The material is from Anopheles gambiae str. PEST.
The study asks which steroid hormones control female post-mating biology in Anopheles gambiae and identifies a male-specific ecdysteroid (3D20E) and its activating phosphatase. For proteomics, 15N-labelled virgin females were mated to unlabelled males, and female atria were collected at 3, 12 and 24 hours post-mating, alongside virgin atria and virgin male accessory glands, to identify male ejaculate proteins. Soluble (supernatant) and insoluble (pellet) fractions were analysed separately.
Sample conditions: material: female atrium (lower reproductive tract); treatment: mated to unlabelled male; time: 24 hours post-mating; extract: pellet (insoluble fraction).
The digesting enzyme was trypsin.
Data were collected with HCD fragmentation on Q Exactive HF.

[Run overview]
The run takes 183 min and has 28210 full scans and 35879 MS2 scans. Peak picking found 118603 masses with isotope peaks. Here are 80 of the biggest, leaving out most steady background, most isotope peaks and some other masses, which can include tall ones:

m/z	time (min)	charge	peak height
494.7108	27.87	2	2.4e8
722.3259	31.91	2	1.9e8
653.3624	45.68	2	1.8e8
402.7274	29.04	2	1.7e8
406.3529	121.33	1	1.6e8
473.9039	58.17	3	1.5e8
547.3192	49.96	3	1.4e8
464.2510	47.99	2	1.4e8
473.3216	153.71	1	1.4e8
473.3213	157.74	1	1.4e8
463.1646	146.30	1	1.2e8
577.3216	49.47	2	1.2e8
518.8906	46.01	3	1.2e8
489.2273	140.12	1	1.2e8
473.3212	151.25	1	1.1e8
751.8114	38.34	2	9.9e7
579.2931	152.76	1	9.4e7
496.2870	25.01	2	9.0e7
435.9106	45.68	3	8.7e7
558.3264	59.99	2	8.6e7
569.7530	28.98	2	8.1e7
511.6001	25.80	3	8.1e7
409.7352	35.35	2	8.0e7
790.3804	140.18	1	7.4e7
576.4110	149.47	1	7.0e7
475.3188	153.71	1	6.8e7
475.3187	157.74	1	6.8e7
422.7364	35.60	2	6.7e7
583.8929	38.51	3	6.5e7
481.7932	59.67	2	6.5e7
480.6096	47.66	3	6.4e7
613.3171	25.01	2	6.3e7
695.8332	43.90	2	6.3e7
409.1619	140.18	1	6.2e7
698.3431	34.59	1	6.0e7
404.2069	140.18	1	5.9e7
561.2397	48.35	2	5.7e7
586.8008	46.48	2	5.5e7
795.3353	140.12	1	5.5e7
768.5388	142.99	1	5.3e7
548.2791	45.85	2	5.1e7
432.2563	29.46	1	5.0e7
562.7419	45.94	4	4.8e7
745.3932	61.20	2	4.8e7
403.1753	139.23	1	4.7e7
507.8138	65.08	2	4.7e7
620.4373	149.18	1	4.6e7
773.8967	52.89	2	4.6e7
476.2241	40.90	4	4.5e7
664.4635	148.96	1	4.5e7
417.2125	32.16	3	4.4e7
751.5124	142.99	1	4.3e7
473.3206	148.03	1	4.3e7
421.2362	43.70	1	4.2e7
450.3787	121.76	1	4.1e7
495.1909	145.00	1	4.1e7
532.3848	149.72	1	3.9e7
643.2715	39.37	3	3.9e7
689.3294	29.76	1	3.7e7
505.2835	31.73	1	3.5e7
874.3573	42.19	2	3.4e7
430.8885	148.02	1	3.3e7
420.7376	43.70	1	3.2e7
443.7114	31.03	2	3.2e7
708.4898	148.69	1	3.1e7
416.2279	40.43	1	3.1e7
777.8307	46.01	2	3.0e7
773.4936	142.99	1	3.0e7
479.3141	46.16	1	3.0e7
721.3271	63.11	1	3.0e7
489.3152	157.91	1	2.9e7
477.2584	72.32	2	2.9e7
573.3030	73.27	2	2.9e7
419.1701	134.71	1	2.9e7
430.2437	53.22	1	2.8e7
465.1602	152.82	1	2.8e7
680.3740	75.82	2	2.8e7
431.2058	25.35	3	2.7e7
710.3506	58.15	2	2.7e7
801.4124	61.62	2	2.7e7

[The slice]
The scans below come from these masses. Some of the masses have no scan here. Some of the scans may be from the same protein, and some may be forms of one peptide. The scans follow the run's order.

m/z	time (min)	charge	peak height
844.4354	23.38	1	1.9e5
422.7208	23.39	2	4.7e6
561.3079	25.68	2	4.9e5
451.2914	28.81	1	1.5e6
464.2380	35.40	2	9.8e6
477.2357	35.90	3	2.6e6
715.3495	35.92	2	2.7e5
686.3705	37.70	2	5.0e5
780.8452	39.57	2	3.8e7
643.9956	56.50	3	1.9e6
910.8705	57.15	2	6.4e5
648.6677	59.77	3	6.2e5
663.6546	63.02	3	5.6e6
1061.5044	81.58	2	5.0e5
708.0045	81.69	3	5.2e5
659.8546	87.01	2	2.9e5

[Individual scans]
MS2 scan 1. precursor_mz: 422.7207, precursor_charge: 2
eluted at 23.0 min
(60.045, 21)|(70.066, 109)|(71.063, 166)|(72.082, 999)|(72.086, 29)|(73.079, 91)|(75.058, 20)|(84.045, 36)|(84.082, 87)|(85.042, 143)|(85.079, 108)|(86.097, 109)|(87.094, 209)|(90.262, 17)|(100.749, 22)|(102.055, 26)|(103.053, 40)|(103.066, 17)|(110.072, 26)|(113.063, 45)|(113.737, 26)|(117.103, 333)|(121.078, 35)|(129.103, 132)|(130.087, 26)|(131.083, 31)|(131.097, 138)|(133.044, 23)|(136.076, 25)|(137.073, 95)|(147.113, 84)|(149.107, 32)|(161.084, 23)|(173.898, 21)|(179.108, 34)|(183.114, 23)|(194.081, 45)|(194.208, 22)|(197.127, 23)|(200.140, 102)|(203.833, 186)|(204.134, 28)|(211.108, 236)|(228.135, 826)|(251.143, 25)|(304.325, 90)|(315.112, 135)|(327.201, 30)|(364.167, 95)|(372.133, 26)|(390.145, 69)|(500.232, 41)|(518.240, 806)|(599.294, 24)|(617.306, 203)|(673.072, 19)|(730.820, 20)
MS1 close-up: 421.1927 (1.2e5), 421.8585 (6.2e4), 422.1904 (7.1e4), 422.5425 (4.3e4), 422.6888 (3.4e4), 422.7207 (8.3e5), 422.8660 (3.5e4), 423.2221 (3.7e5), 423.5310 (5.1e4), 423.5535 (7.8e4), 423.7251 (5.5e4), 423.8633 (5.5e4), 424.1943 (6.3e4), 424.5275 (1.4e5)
Marked peaks: 147.11 = y1 +K; 204.13 = y2 +G; 364.17 = y3 +C[Carbamidomethyl]; 518.24 = y5 +PG; 617.31 = y6 +V; 228.14 = b2 +VQ; 327.20 = b3 +V; 129.10 = y1-H2O; 130.09 = y1-NH3; 211.11 = b2-NH3; 200.14 = a2; 197.13 = int(VP); 315.11 = int(PGC[Carbamidomethyl]); 372.13 = int(PGC[Carbamidomethyl]G); 70.07 = imm(P); 72.08 = imm(V); 84.05 = imm(Q-NH3); 84.08 = imm(K-NH3); 133.04 = imm(C(cam))
Matches:
1. VQVPGC[Carbamidomethyl]GK	98%

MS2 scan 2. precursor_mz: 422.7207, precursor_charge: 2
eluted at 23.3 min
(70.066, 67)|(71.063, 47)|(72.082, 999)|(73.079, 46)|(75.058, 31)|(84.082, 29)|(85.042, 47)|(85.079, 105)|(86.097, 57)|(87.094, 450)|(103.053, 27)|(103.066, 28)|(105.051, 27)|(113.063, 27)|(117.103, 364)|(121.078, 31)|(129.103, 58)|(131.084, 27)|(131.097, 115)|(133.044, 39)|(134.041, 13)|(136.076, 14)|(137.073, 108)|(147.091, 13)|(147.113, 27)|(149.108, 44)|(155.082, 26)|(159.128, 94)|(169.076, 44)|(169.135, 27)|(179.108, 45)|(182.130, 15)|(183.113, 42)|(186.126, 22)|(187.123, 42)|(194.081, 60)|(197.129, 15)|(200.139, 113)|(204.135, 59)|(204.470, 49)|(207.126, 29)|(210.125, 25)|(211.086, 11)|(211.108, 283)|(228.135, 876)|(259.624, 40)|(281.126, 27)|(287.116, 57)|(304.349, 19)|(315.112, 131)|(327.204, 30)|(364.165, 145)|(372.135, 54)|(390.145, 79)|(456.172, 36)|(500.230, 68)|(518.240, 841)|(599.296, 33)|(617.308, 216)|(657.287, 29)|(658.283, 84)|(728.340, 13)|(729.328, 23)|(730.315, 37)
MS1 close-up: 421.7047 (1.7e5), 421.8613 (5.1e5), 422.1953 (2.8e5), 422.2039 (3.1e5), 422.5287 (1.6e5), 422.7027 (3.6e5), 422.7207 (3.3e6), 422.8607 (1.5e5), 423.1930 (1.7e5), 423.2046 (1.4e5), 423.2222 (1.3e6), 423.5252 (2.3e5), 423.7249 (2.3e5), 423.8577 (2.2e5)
Same precursor as scan 1 and at about the same time. The peaks in common include scan 1's b2, b3, y1, y2, y3, y5 and y6.
Marked peaks: 147.11 = y1 +K; 204.14 = y2 +G; 364.17 = y3 +C[Carbamidomethyl]; 518.24 = y5 +PG; 259.62 = y5²⁺; 617.31 = y6 +V; 228.14 = b2 +VQ; 327.20 = b3 +V; 129.10 = y1-H2O; 186.13 = y2-H2O; 728.34 = y7-NH3; 210.13 = b2-H2O; 211.11 = b2-NH3; 200.14 = a2; 155.08 = int(PG); 169.14 = int(VP-CO); 197.13 = int(VP); 315.11 = int(PGC[Carbamidomethyl]); 372.14 = int(PGC[Carbamidomethyl]G); 70.07 = imm(P); 72.08 = imm(V); 84.08 = imm(K-NH3); 133.04 = imm(C(cam))
Matches:
1. VQVPGC[Carbamidomethyl]GK	98%

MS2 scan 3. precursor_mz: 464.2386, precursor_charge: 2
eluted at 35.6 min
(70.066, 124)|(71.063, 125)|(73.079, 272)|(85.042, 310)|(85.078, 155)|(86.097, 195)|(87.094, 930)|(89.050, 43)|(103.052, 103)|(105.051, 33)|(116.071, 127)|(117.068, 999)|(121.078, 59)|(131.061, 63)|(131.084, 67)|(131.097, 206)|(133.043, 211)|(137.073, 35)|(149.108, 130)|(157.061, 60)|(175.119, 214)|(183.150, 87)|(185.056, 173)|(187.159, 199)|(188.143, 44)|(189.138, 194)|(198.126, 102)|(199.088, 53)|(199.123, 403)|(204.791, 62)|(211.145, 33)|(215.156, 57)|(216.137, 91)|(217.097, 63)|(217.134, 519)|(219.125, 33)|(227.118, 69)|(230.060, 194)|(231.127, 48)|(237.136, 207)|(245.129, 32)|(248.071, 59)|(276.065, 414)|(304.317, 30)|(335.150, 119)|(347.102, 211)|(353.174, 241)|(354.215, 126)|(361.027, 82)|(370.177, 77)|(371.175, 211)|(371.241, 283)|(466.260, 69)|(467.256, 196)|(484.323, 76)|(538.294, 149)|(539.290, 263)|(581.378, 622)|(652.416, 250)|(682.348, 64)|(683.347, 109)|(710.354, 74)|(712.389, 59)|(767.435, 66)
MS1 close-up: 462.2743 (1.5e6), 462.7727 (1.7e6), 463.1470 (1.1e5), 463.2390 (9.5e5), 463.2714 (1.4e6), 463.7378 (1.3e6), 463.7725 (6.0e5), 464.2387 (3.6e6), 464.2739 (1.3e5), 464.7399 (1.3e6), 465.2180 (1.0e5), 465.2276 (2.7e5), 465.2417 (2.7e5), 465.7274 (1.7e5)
Marked peaks: 175.12 = y1 +R; 371.24 = y3 +PV; 484.32 = y4 +L; 581.38 = y5 +P; 652.42 = y6 +A; 767.44 = y7 +D; 276.07 = b2 +C[Carbamidomethyl]D; 347.10 = b3 +A; 354.22 = y3-NH3; 133.04 = a1; 248.07 = a2; 70.07 = imm(P); 86.10 = imm(L/I)
Matches:
1. C[Carbamidomethyl]DAPLPVR	99%

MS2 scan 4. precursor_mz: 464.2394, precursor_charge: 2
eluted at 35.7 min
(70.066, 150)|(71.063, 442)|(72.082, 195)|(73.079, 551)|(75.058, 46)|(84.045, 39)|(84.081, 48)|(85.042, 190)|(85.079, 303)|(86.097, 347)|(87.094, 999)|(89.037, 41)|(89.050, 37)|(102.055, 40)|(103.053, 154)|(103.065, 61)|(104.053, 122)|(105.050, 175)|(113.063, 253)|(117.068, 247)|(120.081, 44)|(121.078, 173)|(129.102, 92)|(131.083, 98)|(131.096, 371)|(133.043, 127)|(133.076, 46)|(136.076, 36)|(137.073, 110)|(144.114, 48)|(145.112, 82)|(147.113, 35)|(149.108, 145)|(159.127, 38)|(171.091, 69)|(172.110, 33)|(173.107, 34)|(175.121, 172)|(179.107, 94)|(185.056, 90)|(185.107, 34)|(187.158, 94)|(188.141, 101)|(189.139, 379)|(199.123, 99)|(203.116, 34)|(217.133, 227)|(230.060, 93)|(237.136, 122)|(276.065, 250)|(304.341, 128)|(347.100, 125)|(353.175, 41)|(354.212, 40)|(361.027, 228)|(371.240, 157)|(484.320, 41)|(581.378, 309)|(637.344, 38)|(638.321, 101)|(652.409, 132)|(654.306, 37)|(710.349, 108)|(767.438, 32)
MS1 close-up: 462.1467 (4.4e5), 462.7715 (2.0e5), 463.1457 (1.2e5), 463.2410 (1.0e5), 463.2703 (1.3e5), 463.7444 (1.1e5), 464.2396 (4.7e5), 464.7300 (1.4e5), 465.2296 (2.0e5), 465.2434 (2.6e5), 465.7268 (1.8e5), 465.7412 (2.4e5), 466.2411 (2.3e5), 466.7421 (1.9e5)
Same precursor as scan 3 and at about the same time. The peaks in common include scan 3's b2, b3, y1, y3, y4, y5, y6 and y7.
Marked peaks: 175.12 = y1 +R; 371.24 = y3 +PV; 484.32 = y4 +L; 581.38 = y5 +P; 652.41 = y6 +A; 767.44 = y7 +D; 276.07 = b2 +C[Carbamidomethyl]D; 347.10 = b3 +A; 354.21 = y3-NH3; 133.04 = a1; 70.07 = imm(P); 72.08 = imm(V); 86.10 = imm(L/I)
Matches:
1. C[Carbamidomethyl]DAPLPVR	99%

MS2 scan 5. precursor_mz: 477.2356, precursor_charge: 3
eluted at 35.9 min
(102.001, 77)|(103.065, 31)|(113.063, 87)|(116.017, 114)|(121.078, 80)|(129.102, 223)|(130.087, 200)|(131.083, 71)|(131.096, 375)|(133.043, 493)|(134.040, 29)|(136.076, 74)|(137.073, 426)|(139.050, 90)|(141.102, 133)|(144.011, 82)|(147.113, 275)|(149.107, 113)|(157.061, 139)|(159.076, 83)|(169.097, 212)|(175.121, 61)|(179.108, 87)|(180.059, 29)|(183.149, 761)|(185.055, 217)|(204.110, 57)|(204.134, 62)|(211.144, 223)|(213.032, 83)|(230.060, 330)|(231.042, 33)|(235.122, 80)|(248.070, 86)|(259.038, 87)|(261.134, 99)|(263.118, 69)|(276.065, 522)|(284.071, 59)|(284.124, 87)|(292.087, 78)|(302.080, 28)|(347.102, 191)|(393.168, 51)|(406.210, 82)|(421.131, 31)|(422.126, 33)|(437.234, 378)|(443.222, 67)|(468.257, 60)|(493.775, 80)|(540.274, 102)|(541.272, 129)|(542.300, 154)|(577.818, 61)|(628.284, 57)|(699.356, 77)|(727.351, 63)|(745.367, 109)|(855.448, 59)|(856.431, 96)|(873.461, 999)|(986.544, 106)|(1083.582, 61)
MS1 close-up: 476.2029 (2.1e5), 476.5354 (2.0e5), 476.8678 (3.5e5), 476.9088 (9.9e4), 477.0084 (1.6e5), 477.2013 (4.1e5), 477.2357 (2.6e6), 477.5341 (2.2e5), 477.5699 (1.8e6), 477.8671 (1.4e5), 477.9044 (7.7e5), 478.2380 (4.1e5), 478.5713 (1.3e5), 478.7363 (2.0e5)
Compared with scan 4, the neutral mass is about 502.22 Da heavier. Shared peaks include scan 4's b2 and b3. Moved by the same mass: scan 4's y3 to 873.46 (y7 here), y4 to 986.54 (y8 here).
Marked peaks: 147.11 = y1 +K; 406.21 = y3 +C[Carbamidomethyl]V; 873.46 = y7; 437.23 = y7²⁺; 986.54 = y8 +L; 493.78 = y8²⁺; 542.30 = y9²⁺ +P; 577.82 = y10²⁺ +A; 276.07 = b2 +C[Carbamidomethyl]D; 347.10 = b3 +A; 129.10 = y1-H2O; 130.09 = y1-NH3; 855.45 = y7-H2O; 856.43 = y7-NH3; 133.04 = a1; 248.07 = a2; 141.10 = int(AP-CO); 169.10 = int(AP); 183.15 = int(PL-CO); 211.14 = int(PL); 284.12 = int(DAP); 468.26 = int(PVRD); 628.28 = int(PVRDC[Carbamidomethyl]); 727.35 = int(PVRDC[Carbamidomethyl]V)
Matches:
1. C[Carbamidomethyl]DAPLPVRDC[Carbamidomethyl]VK	99%

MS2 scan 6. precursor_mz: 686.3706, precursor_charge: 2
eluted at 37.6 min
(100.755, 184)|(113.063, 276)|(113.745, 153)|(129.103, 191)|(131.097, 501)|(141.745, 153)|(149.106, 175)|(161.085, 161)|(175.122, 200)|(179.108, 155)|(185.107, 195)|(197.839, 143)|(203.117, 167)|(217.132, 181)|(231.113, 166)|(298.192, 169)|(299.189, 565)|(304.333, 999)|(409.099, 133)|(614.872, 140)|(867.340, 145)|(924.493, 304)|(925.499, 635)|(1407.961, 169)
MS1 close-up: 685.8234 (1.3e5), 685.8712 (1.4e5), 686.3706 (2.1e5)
Marked peaks: no ion series assigned
Matches: unassigned

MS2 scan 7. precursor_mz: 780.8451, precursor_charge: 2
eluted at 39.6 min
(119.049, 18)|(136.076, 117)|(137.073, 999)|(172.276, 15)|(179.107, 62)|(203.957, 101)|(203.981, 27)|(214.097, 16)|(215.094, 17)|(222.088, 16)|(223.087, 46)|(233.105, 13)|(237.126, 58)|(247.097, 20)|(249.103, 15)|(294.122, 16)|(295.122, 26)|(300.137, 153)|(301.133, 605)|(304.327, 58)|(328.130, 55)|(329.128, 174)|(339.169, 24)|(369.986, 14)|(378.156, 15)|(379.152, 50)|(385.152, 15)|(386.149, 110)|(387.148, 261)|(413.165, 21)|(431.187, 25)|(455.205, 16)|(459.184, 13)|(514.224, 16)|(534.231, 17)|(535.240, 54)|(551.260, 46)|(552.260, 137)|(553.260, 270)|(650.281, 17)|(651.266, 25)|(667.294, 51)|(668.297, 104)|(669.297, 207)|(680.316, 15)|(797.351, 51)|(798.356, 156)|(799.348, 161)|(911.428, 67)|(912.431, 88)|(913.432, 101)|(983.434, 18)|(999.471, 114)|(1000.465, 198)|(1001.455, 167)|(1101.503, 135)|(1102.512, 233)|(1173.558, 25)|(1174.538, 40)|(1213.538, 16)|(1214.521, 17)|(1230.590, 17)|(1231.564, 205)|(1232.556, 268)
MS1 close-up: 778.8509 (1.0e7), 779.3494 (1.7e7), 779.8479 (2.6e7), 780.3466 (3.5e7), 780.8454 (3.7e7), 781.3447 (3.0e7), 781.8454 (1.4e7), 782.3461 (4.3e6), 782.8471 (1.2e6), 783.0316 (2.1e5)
Marked peaks: no ion series assigned
Matches: no confident match

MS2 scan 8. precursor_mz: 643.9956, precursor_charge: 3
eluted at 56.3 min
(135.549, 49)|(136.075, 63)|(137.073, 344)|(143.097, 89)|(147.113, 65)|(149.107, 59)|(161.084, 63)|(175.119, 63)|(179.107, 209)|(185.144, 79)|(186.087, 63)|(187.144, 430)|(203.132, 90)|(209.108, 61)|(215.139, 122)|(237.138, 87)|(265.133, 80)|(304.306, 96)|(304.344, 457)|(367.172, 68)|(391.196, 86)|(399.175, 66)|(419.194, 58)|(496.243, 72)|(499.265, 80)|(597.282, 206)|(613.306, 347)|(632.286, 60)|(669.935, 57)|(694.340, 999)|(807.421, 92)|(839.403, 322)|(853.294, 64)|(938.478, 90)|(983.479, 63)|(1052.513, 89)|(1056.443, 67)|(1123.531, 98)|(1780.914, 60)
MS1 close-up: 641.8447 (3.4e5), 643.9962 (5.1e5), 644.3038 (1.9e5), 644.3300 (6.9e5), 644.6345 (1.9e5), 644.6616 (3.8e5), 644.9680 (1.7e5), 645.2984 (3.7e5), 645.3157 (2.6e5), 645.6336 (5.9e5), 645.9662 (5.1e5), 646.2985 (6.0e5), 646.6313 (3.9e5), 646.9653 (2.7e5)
Marked peaks: 147.11 = y1 +K; 496.24 = y4 +GYE; 597.28 = y5 +T; 694.34 = y6 +P; 807.42 = y7 +L; 215.14 = b2 +TL; 499.27 = b4 +FH; 613.31 = b5 +N; 839.40 = b7 +PE; 938.48 = b8 +V; 1052.51 = b9 +N; 1123.53 = b10 +A; 187.14 = a2; 186.09 = int(NA); 399.18 = int(FHN); 419.19 = int(PTGY); 136.08 = imm(Y)
Matches:
1. TLFHNPEVNALPTGYEK	99%

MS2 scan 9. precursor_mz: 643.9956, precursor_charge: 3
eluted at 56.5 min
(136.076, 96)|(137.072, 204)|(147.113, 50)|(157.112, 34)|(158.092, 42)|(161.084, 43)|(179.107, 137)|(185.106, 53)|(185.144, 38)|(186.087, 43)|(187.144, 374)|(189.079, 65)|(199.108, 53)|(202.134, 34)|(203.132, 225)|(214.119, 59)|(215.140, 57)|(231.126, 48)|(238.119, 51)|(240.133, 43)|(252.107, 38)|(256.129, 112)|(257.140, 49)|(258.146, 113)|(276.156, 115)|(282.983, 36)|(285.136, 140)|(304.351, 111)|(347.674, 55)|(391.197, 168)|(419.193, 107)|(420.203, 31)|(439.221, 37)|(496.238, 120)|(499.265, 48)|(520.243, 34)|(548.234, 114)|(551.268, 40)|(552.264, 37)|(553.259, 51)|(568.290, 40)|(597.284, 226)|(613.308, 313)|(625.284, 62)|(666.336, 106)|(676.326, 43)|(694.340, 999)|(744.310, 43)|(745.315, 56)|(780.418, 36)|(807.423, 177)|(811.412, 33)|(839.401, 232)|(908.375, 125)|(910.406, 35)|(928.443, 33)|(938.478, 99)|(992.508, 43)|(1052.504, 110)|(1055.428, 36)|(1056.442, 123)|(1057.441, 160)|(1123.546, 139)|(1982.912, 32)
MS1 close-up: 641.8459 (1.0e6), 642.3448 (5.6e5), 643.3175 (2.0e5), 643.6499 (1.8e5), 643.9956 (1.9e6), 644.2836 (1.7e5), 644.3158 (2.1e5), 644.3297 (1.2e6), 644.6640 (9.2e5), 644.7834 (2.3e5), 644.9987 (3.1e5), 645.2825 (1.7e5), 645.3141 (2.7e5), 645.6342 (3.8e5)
Same precursor as scan 8 and at about the same time. Recurring here: that scan's b8, b9, b10, y1, y4, y5, y6 and y7.
Marked peaks: 147.11 = y1 +K; 276.16 = y2 +E; 439.22 = y3 +Y; 496.24 = y4 +G; 597.28 = y5 +T; 694.34 = y6 +P; 347.67 = y6²⁺; 807.42 = y7 +L; 992.51 = y9 +NA; 215.14 = b2 +TL; 499.27 = b4 +FH; 613.31 = b5 +N; 839.40 = b7 +PE; 420.20 = b7²⁺; 938.48 = b8 +V; 1052.50 = b9 +N; 1123.55 = b10 +A; 258.15 = y2-H2O; 676.33 = y6-H2O; 187.14 = a2; 811.41 = a7; 158.09 = int(NA-CO); 186.09 = int(NA); 199.11 = int(PT); 214.12 = int(VN); 238.12 = int(PTG-H2O); 252.11 = int(HN); 256.13 = int(PTG); 257.14 = int(FH-CO); 285.14 = int(FH); 419.19 = int(PTGY); 548.23 = int(PTGYE); 136.08 = imm(Y)
Matches:
1. TLFHNPEVNALPTGYEK	99%

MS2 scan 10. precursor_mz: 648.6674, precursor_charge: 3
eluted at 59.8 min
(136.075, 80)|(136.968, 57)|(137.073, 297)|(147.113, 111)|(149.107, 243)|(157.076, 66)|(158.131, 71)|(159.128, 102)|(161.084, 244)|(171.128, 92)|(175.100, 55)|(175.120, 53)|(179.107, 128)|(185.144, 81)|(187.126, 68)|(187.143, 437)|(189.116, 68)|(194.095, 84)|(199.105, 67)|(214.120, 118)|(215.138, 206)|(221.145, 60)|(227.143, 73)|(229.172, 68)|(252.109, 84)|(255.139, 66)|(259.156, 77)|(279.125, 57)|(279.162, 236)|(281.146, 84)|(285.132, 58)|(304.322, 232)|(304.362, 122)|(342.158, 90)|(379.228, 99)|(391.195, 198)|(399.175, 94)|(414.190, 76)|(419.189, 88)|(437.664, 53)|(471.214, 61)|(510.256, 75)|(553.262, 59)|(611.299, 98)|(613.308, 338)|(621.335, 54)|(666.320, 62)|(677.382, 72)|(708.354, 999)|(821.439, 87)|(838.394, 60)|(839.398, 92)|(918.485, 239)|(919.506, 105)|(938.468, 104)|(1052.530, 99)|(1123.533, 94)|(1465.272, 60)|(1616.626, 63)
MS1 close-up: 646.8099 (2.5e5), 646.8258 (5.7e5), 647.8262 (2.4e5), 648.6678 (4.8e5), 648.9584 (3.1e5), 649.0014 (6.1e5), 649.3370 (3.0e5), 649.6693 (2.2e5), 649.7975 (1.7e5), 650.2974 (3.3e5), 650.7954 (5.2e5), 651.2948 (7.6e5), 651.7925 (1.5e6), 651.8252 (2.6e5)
Compared with scan 8, the neutral mass is about 14.02 Da heavier. Recurring here: that scan's b2, b5, b7, b8, b9, b10 and y1. Moved by the same mass: scan 8's y4 to 510.26, y5 to 611.30, y6 to 708.35, y7 to 821.44.
Marked peaks: 147.11 = y1 +K; 510.26 = y4 +GYE[Methyl]; 611.30 = y5 +T; 708.35 = y6 +P; 821.44 = y7 +L; 215.14 = b2 +TL; 613.31 = b5 +FHN; 839.40 = b7 +PE; 938.47 = b8 +V; 1052.53 = b9 +N; 1123.53 = b10 +A; 187.14 = a2; 399.18 = int(FHN); 419.19 = int(PTGY); 136.08 = imm(Y)
Matches:
1. TLFHNPEVNALPTGYE[Methyl]K	85%
2. none of these	15%

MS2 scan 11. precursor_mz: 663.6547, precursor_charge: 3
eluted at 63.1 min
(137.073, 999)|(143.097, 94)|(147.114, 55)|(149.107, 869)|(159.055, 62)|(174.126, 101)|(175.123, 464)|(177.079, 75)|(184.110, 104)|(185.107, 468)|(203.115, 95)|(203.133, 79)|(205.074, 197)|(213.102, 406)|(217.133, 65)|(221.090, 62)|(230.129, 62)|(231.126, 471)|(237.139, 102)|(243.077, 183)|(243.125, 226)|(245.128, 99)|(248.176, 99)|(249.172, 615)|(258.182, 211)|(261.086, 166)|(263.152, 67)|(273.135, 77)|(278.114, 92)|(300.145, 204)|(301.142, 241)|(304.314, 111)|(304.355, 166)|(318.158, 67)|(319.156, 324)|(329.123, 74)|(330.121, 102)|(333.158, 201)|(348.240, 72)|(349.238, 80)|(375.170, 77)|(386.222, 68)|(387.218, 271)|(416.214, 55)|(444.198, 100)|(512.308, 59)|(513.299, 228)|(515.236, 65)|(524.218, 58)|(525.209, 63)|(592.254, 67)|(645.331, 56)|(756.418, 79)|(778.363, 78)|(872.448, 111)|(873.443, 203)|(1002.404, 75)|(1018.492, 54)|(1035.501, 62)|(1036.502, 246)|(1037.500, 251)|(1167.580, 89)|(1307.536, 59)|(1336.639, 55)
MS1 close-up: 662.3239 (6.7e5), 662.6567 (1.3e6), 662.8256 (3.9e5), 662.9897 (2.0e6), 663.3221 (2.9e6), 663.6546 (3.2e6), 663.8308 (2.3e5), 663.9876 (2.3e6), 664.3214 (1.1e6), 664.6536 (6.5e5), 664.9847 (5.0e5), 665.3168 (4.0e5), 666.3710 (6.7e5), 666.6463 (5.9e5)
Marked peaks: no ion series assigned
Matches: unassigned

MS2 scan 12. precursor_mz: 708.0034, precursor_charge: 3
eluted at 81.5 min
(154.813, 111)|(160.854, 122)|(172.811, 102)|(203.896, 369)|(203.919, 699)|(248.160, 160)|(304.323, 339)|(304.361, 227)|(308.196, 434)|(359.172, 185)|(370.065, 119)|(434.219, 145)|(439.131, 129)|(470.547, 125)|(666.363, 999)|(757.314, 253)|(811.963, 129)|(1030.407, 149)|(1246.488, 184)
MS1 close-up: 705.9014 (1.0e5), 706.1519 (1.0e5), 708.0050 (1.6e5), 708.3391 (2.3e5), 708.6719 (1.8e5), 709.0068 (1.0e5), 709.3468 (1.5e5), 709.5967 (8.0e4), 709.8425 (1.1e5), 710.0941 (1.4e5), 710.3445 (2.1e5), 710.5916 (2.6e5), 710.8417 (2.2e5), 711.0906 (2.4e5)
Marked peaks: 248.16 = y2 +TK; 434.22 = y4 +DA; 757.31 = y6 +C[Carbamidomethyl]Y; 1246.49 = y10; 359.17 = b3 +NPF; 666.36 = b6 +PPL; 308.20 = int(PPL)
Matches:
1. NPFPPLPISEC[Carbamidomethyl]LC[Carbamidomethyl]YDATK	90%

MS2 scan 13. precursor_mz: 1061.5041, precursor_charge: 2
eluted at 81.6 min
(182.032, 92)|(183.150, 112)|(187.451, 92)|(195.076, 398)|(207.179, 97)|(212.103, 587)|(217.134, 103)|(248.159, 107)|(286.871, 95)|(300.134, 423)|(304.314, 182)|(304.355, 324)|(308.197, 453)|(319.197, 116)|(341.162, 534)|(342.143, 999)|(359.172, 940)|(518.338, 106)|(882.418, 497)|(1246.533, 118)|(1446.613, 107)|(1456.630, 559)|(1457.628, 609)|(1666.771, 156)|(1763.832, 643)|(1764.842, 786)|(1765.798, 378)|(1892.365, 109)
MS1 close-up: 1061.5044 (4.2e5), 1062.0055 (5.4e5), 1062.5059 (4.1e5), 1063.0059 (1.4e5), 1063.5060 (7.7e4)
Marked peaks: 248.16 = y2 +TK; 319.20 = y3 +A; 1456.63 = y12; 1666.77 = y14 +PL; 1763.83 = y15 +P; 882.42 = y15²⁺; 212.10 = b2 +NP; 359.17 = b3 +F; 195.08 = b2-NH3; 341.16 = b3-H2O; 342.14 = b3-NH3; 308.20 = int(PPL); 1457.63 = y12+i; 1764.84 = y15+i
Matches:
1. NPFPPLPISEC[Carbamidomethyl]LC[Carbamidomethyl]YDATK	90%

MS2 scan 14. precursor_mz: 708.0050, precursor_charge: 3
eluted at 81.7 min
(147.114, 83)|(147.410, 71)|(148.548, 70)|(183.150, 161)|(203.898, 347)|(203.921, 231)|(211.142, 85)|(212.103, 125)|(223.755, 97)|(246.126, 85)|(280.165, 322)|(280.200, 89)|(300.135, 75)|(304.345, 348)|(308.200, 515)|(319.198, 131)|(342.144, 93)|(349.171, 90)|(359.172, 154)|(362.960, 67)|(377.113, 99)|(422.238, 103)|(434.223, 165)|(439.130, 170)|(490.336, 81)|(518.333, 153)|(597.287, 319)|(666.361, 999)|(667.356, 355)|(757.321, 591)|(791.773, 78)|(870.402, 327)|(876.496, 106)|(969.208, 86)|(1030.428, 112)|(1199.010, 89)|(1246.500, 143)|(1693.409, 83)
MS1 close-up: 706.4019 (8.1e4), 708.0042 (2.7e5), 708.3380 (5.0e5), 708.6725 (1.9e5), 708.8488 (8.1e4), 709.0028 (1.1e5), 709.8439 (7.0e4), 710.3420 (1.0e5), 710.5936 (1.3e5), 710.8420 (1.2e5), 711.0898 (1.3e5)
Same neutral mass as scan 13, at another charge and at about the same time. Recurring here: scan 13's b2, b3 and y3.
Marked peaks: 147.11 = y1 +K; 319.20 = y3 +AT; 434.22 = y4 +D; 597.29 = y5 +Y; 757.32 = y6 +C[Carbamidomethyl]; 870.40 = y7 +L; 1030.43 = y8 +C[Carbamidomethyl]; 1246.50 = y10 +SE; 212.10 = b2 +NP; 359.17 = b3 +F; 666.36 = b6 +PPL; 876.50 = b8 +PI; 342.14 = b3-NH3; 183.15 = int(PL-CO); 211.14 = int(PL); 377.11 = int(SEC[Carbamidomethyl]); 439.13 = int(C[Carbamidomethyl]YD); 518.33 = int(PPLPI)
Matches:
1. NPFPPLPISEC[Carbamidomethyl]LC[Carbamidomethyl]YDATK	99%

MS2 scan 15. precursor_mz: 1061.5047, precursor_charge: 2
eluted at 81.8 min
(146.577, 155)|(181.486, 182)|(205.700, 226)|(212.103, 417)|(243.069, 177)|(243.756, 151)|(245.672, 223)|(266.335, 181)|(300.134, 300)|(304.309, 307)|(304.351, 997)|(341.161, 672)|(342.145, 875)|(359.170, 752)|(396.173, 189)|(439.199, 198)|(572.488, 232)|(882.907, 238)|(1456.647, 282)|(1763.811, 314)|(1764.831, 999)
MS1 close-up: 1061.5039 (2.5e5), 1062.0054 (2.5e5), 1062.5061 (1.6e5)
The same precursor as scan 13 and at about the same time. Shared peaks include that scan's b2, b3, y12 and y15.
Marked peaks: 1456.65 = y12; 1763.81 = y15 +PPL; 212.10 = b2 +NP; 359.17 = b3 +F; 341.16 = b3-H2O; 342.15 = b3-NH3; 439.20 = b4-NH3
Matches:
1. NPFPPLPISEC[Carbamidomethyl]LC[Carbamidomethyl]YDATK	60%
2. none of these	40%

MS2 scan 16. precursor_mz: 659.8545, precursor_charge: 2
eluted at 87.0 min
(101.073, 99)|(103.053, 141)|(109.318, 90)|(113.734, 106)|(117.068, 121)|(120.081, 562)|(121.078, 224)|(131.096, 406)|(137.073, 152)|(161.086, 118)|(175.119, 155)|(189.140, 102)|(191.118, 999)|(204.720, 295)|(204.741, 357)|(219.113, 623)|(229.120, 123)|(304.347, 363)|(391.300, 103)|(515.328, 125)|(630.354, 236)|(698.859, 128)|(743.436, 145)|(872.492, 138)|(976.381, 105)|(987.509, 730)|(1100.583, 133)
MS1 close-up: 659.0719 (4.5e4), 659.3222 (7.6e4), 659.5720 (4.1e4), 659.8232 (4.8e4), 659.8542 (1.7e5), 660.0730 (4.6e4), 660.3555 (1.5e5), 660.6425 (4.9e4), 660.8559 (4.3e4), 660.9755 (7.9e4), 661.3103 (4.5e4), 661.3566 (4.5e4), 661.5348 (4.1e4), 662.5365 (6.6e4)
Marked peaks: 175.12 = y1 +R; 515.33 = y4 +QLV; 630.35 = y5 +D; 743.44 = y6 +I; 872.49 = y7 +E; 987.51 = y8 +D; 1100.58 = y9 +I; 219.11 = b2 +AF; 191.12 = a2; 229.12 = int(ID); 120.08 = imm(F)
Matches:
1. AFIDEIDQLVR	99%

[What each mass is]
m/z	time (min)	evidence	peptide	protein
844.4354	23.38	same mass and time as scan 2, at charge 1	VQVPGC[Carbamidomethyl]GK	AGAP003340-PA (A7UTC3)
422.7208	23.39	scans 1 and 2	VQVPGC[Carbamidomethyl]GK	AGAP003340-PA (A7UTC3)
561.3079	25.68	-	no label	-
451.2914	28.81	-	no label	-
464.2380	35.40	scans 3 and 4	C[Carbamidomethyl]DAPLPVR	AGAP003340-PA (A7UTC3)
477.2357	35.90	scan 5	C[Carbamidomethyl]DAPLPVRDC[Carbamidomethyl]VK	AGAP003340-PA (A7UTC3)
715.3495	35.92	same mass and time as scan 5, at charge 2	C[Carbamidomethyl]DAPLPVRDC[Carbamidomethyl]VK	AGAP003340-PA (A7UTC3)
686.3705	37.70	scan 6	no label	-
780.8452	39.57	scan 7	no label	-
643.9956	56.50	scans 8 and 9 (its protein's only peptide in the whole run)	TLFHNPEVNALPTGYEK	Cytochrome c oxidase polypeptide VIa (A0A1S4GZF3) (rests on one peptide)
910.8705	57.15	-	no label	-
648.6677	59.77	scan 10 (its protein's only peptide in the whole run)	TLFHNPEVNALPTGYE[Methyl]K	Cytochrome c oxidase polypeptide VIa (A0A1S4GZF3) (rests on one peptide)
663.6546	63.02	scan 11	no label	-
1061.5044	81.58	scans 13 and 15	NPFPPLPISEC[Carbamidomethyl]LC[Carbamidomethyl]YDATK	AGAP003340-PA (A7UTC3)
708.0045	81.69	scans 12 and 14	NPFPPLPISEC[Carbamidomethyl]LC[Carbamidomethyl]YDATK	AGAP003340-PA (A7UTC3)
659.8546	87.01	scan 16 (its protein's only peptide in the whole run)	AFIDEIDQLVR	AGAP002365-PA (Q7QBY7) (rests on one peptide)

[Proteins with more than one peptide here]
- Scans 1, 2, 3, 4, 5, 12, 13 and 14: 4 peptides of AGAP003340-PA (5667483, A7UTC3). These scans cover residues 127-134, 141-152 and 166-183 of its 185 residues. Scan 15 may belong here too.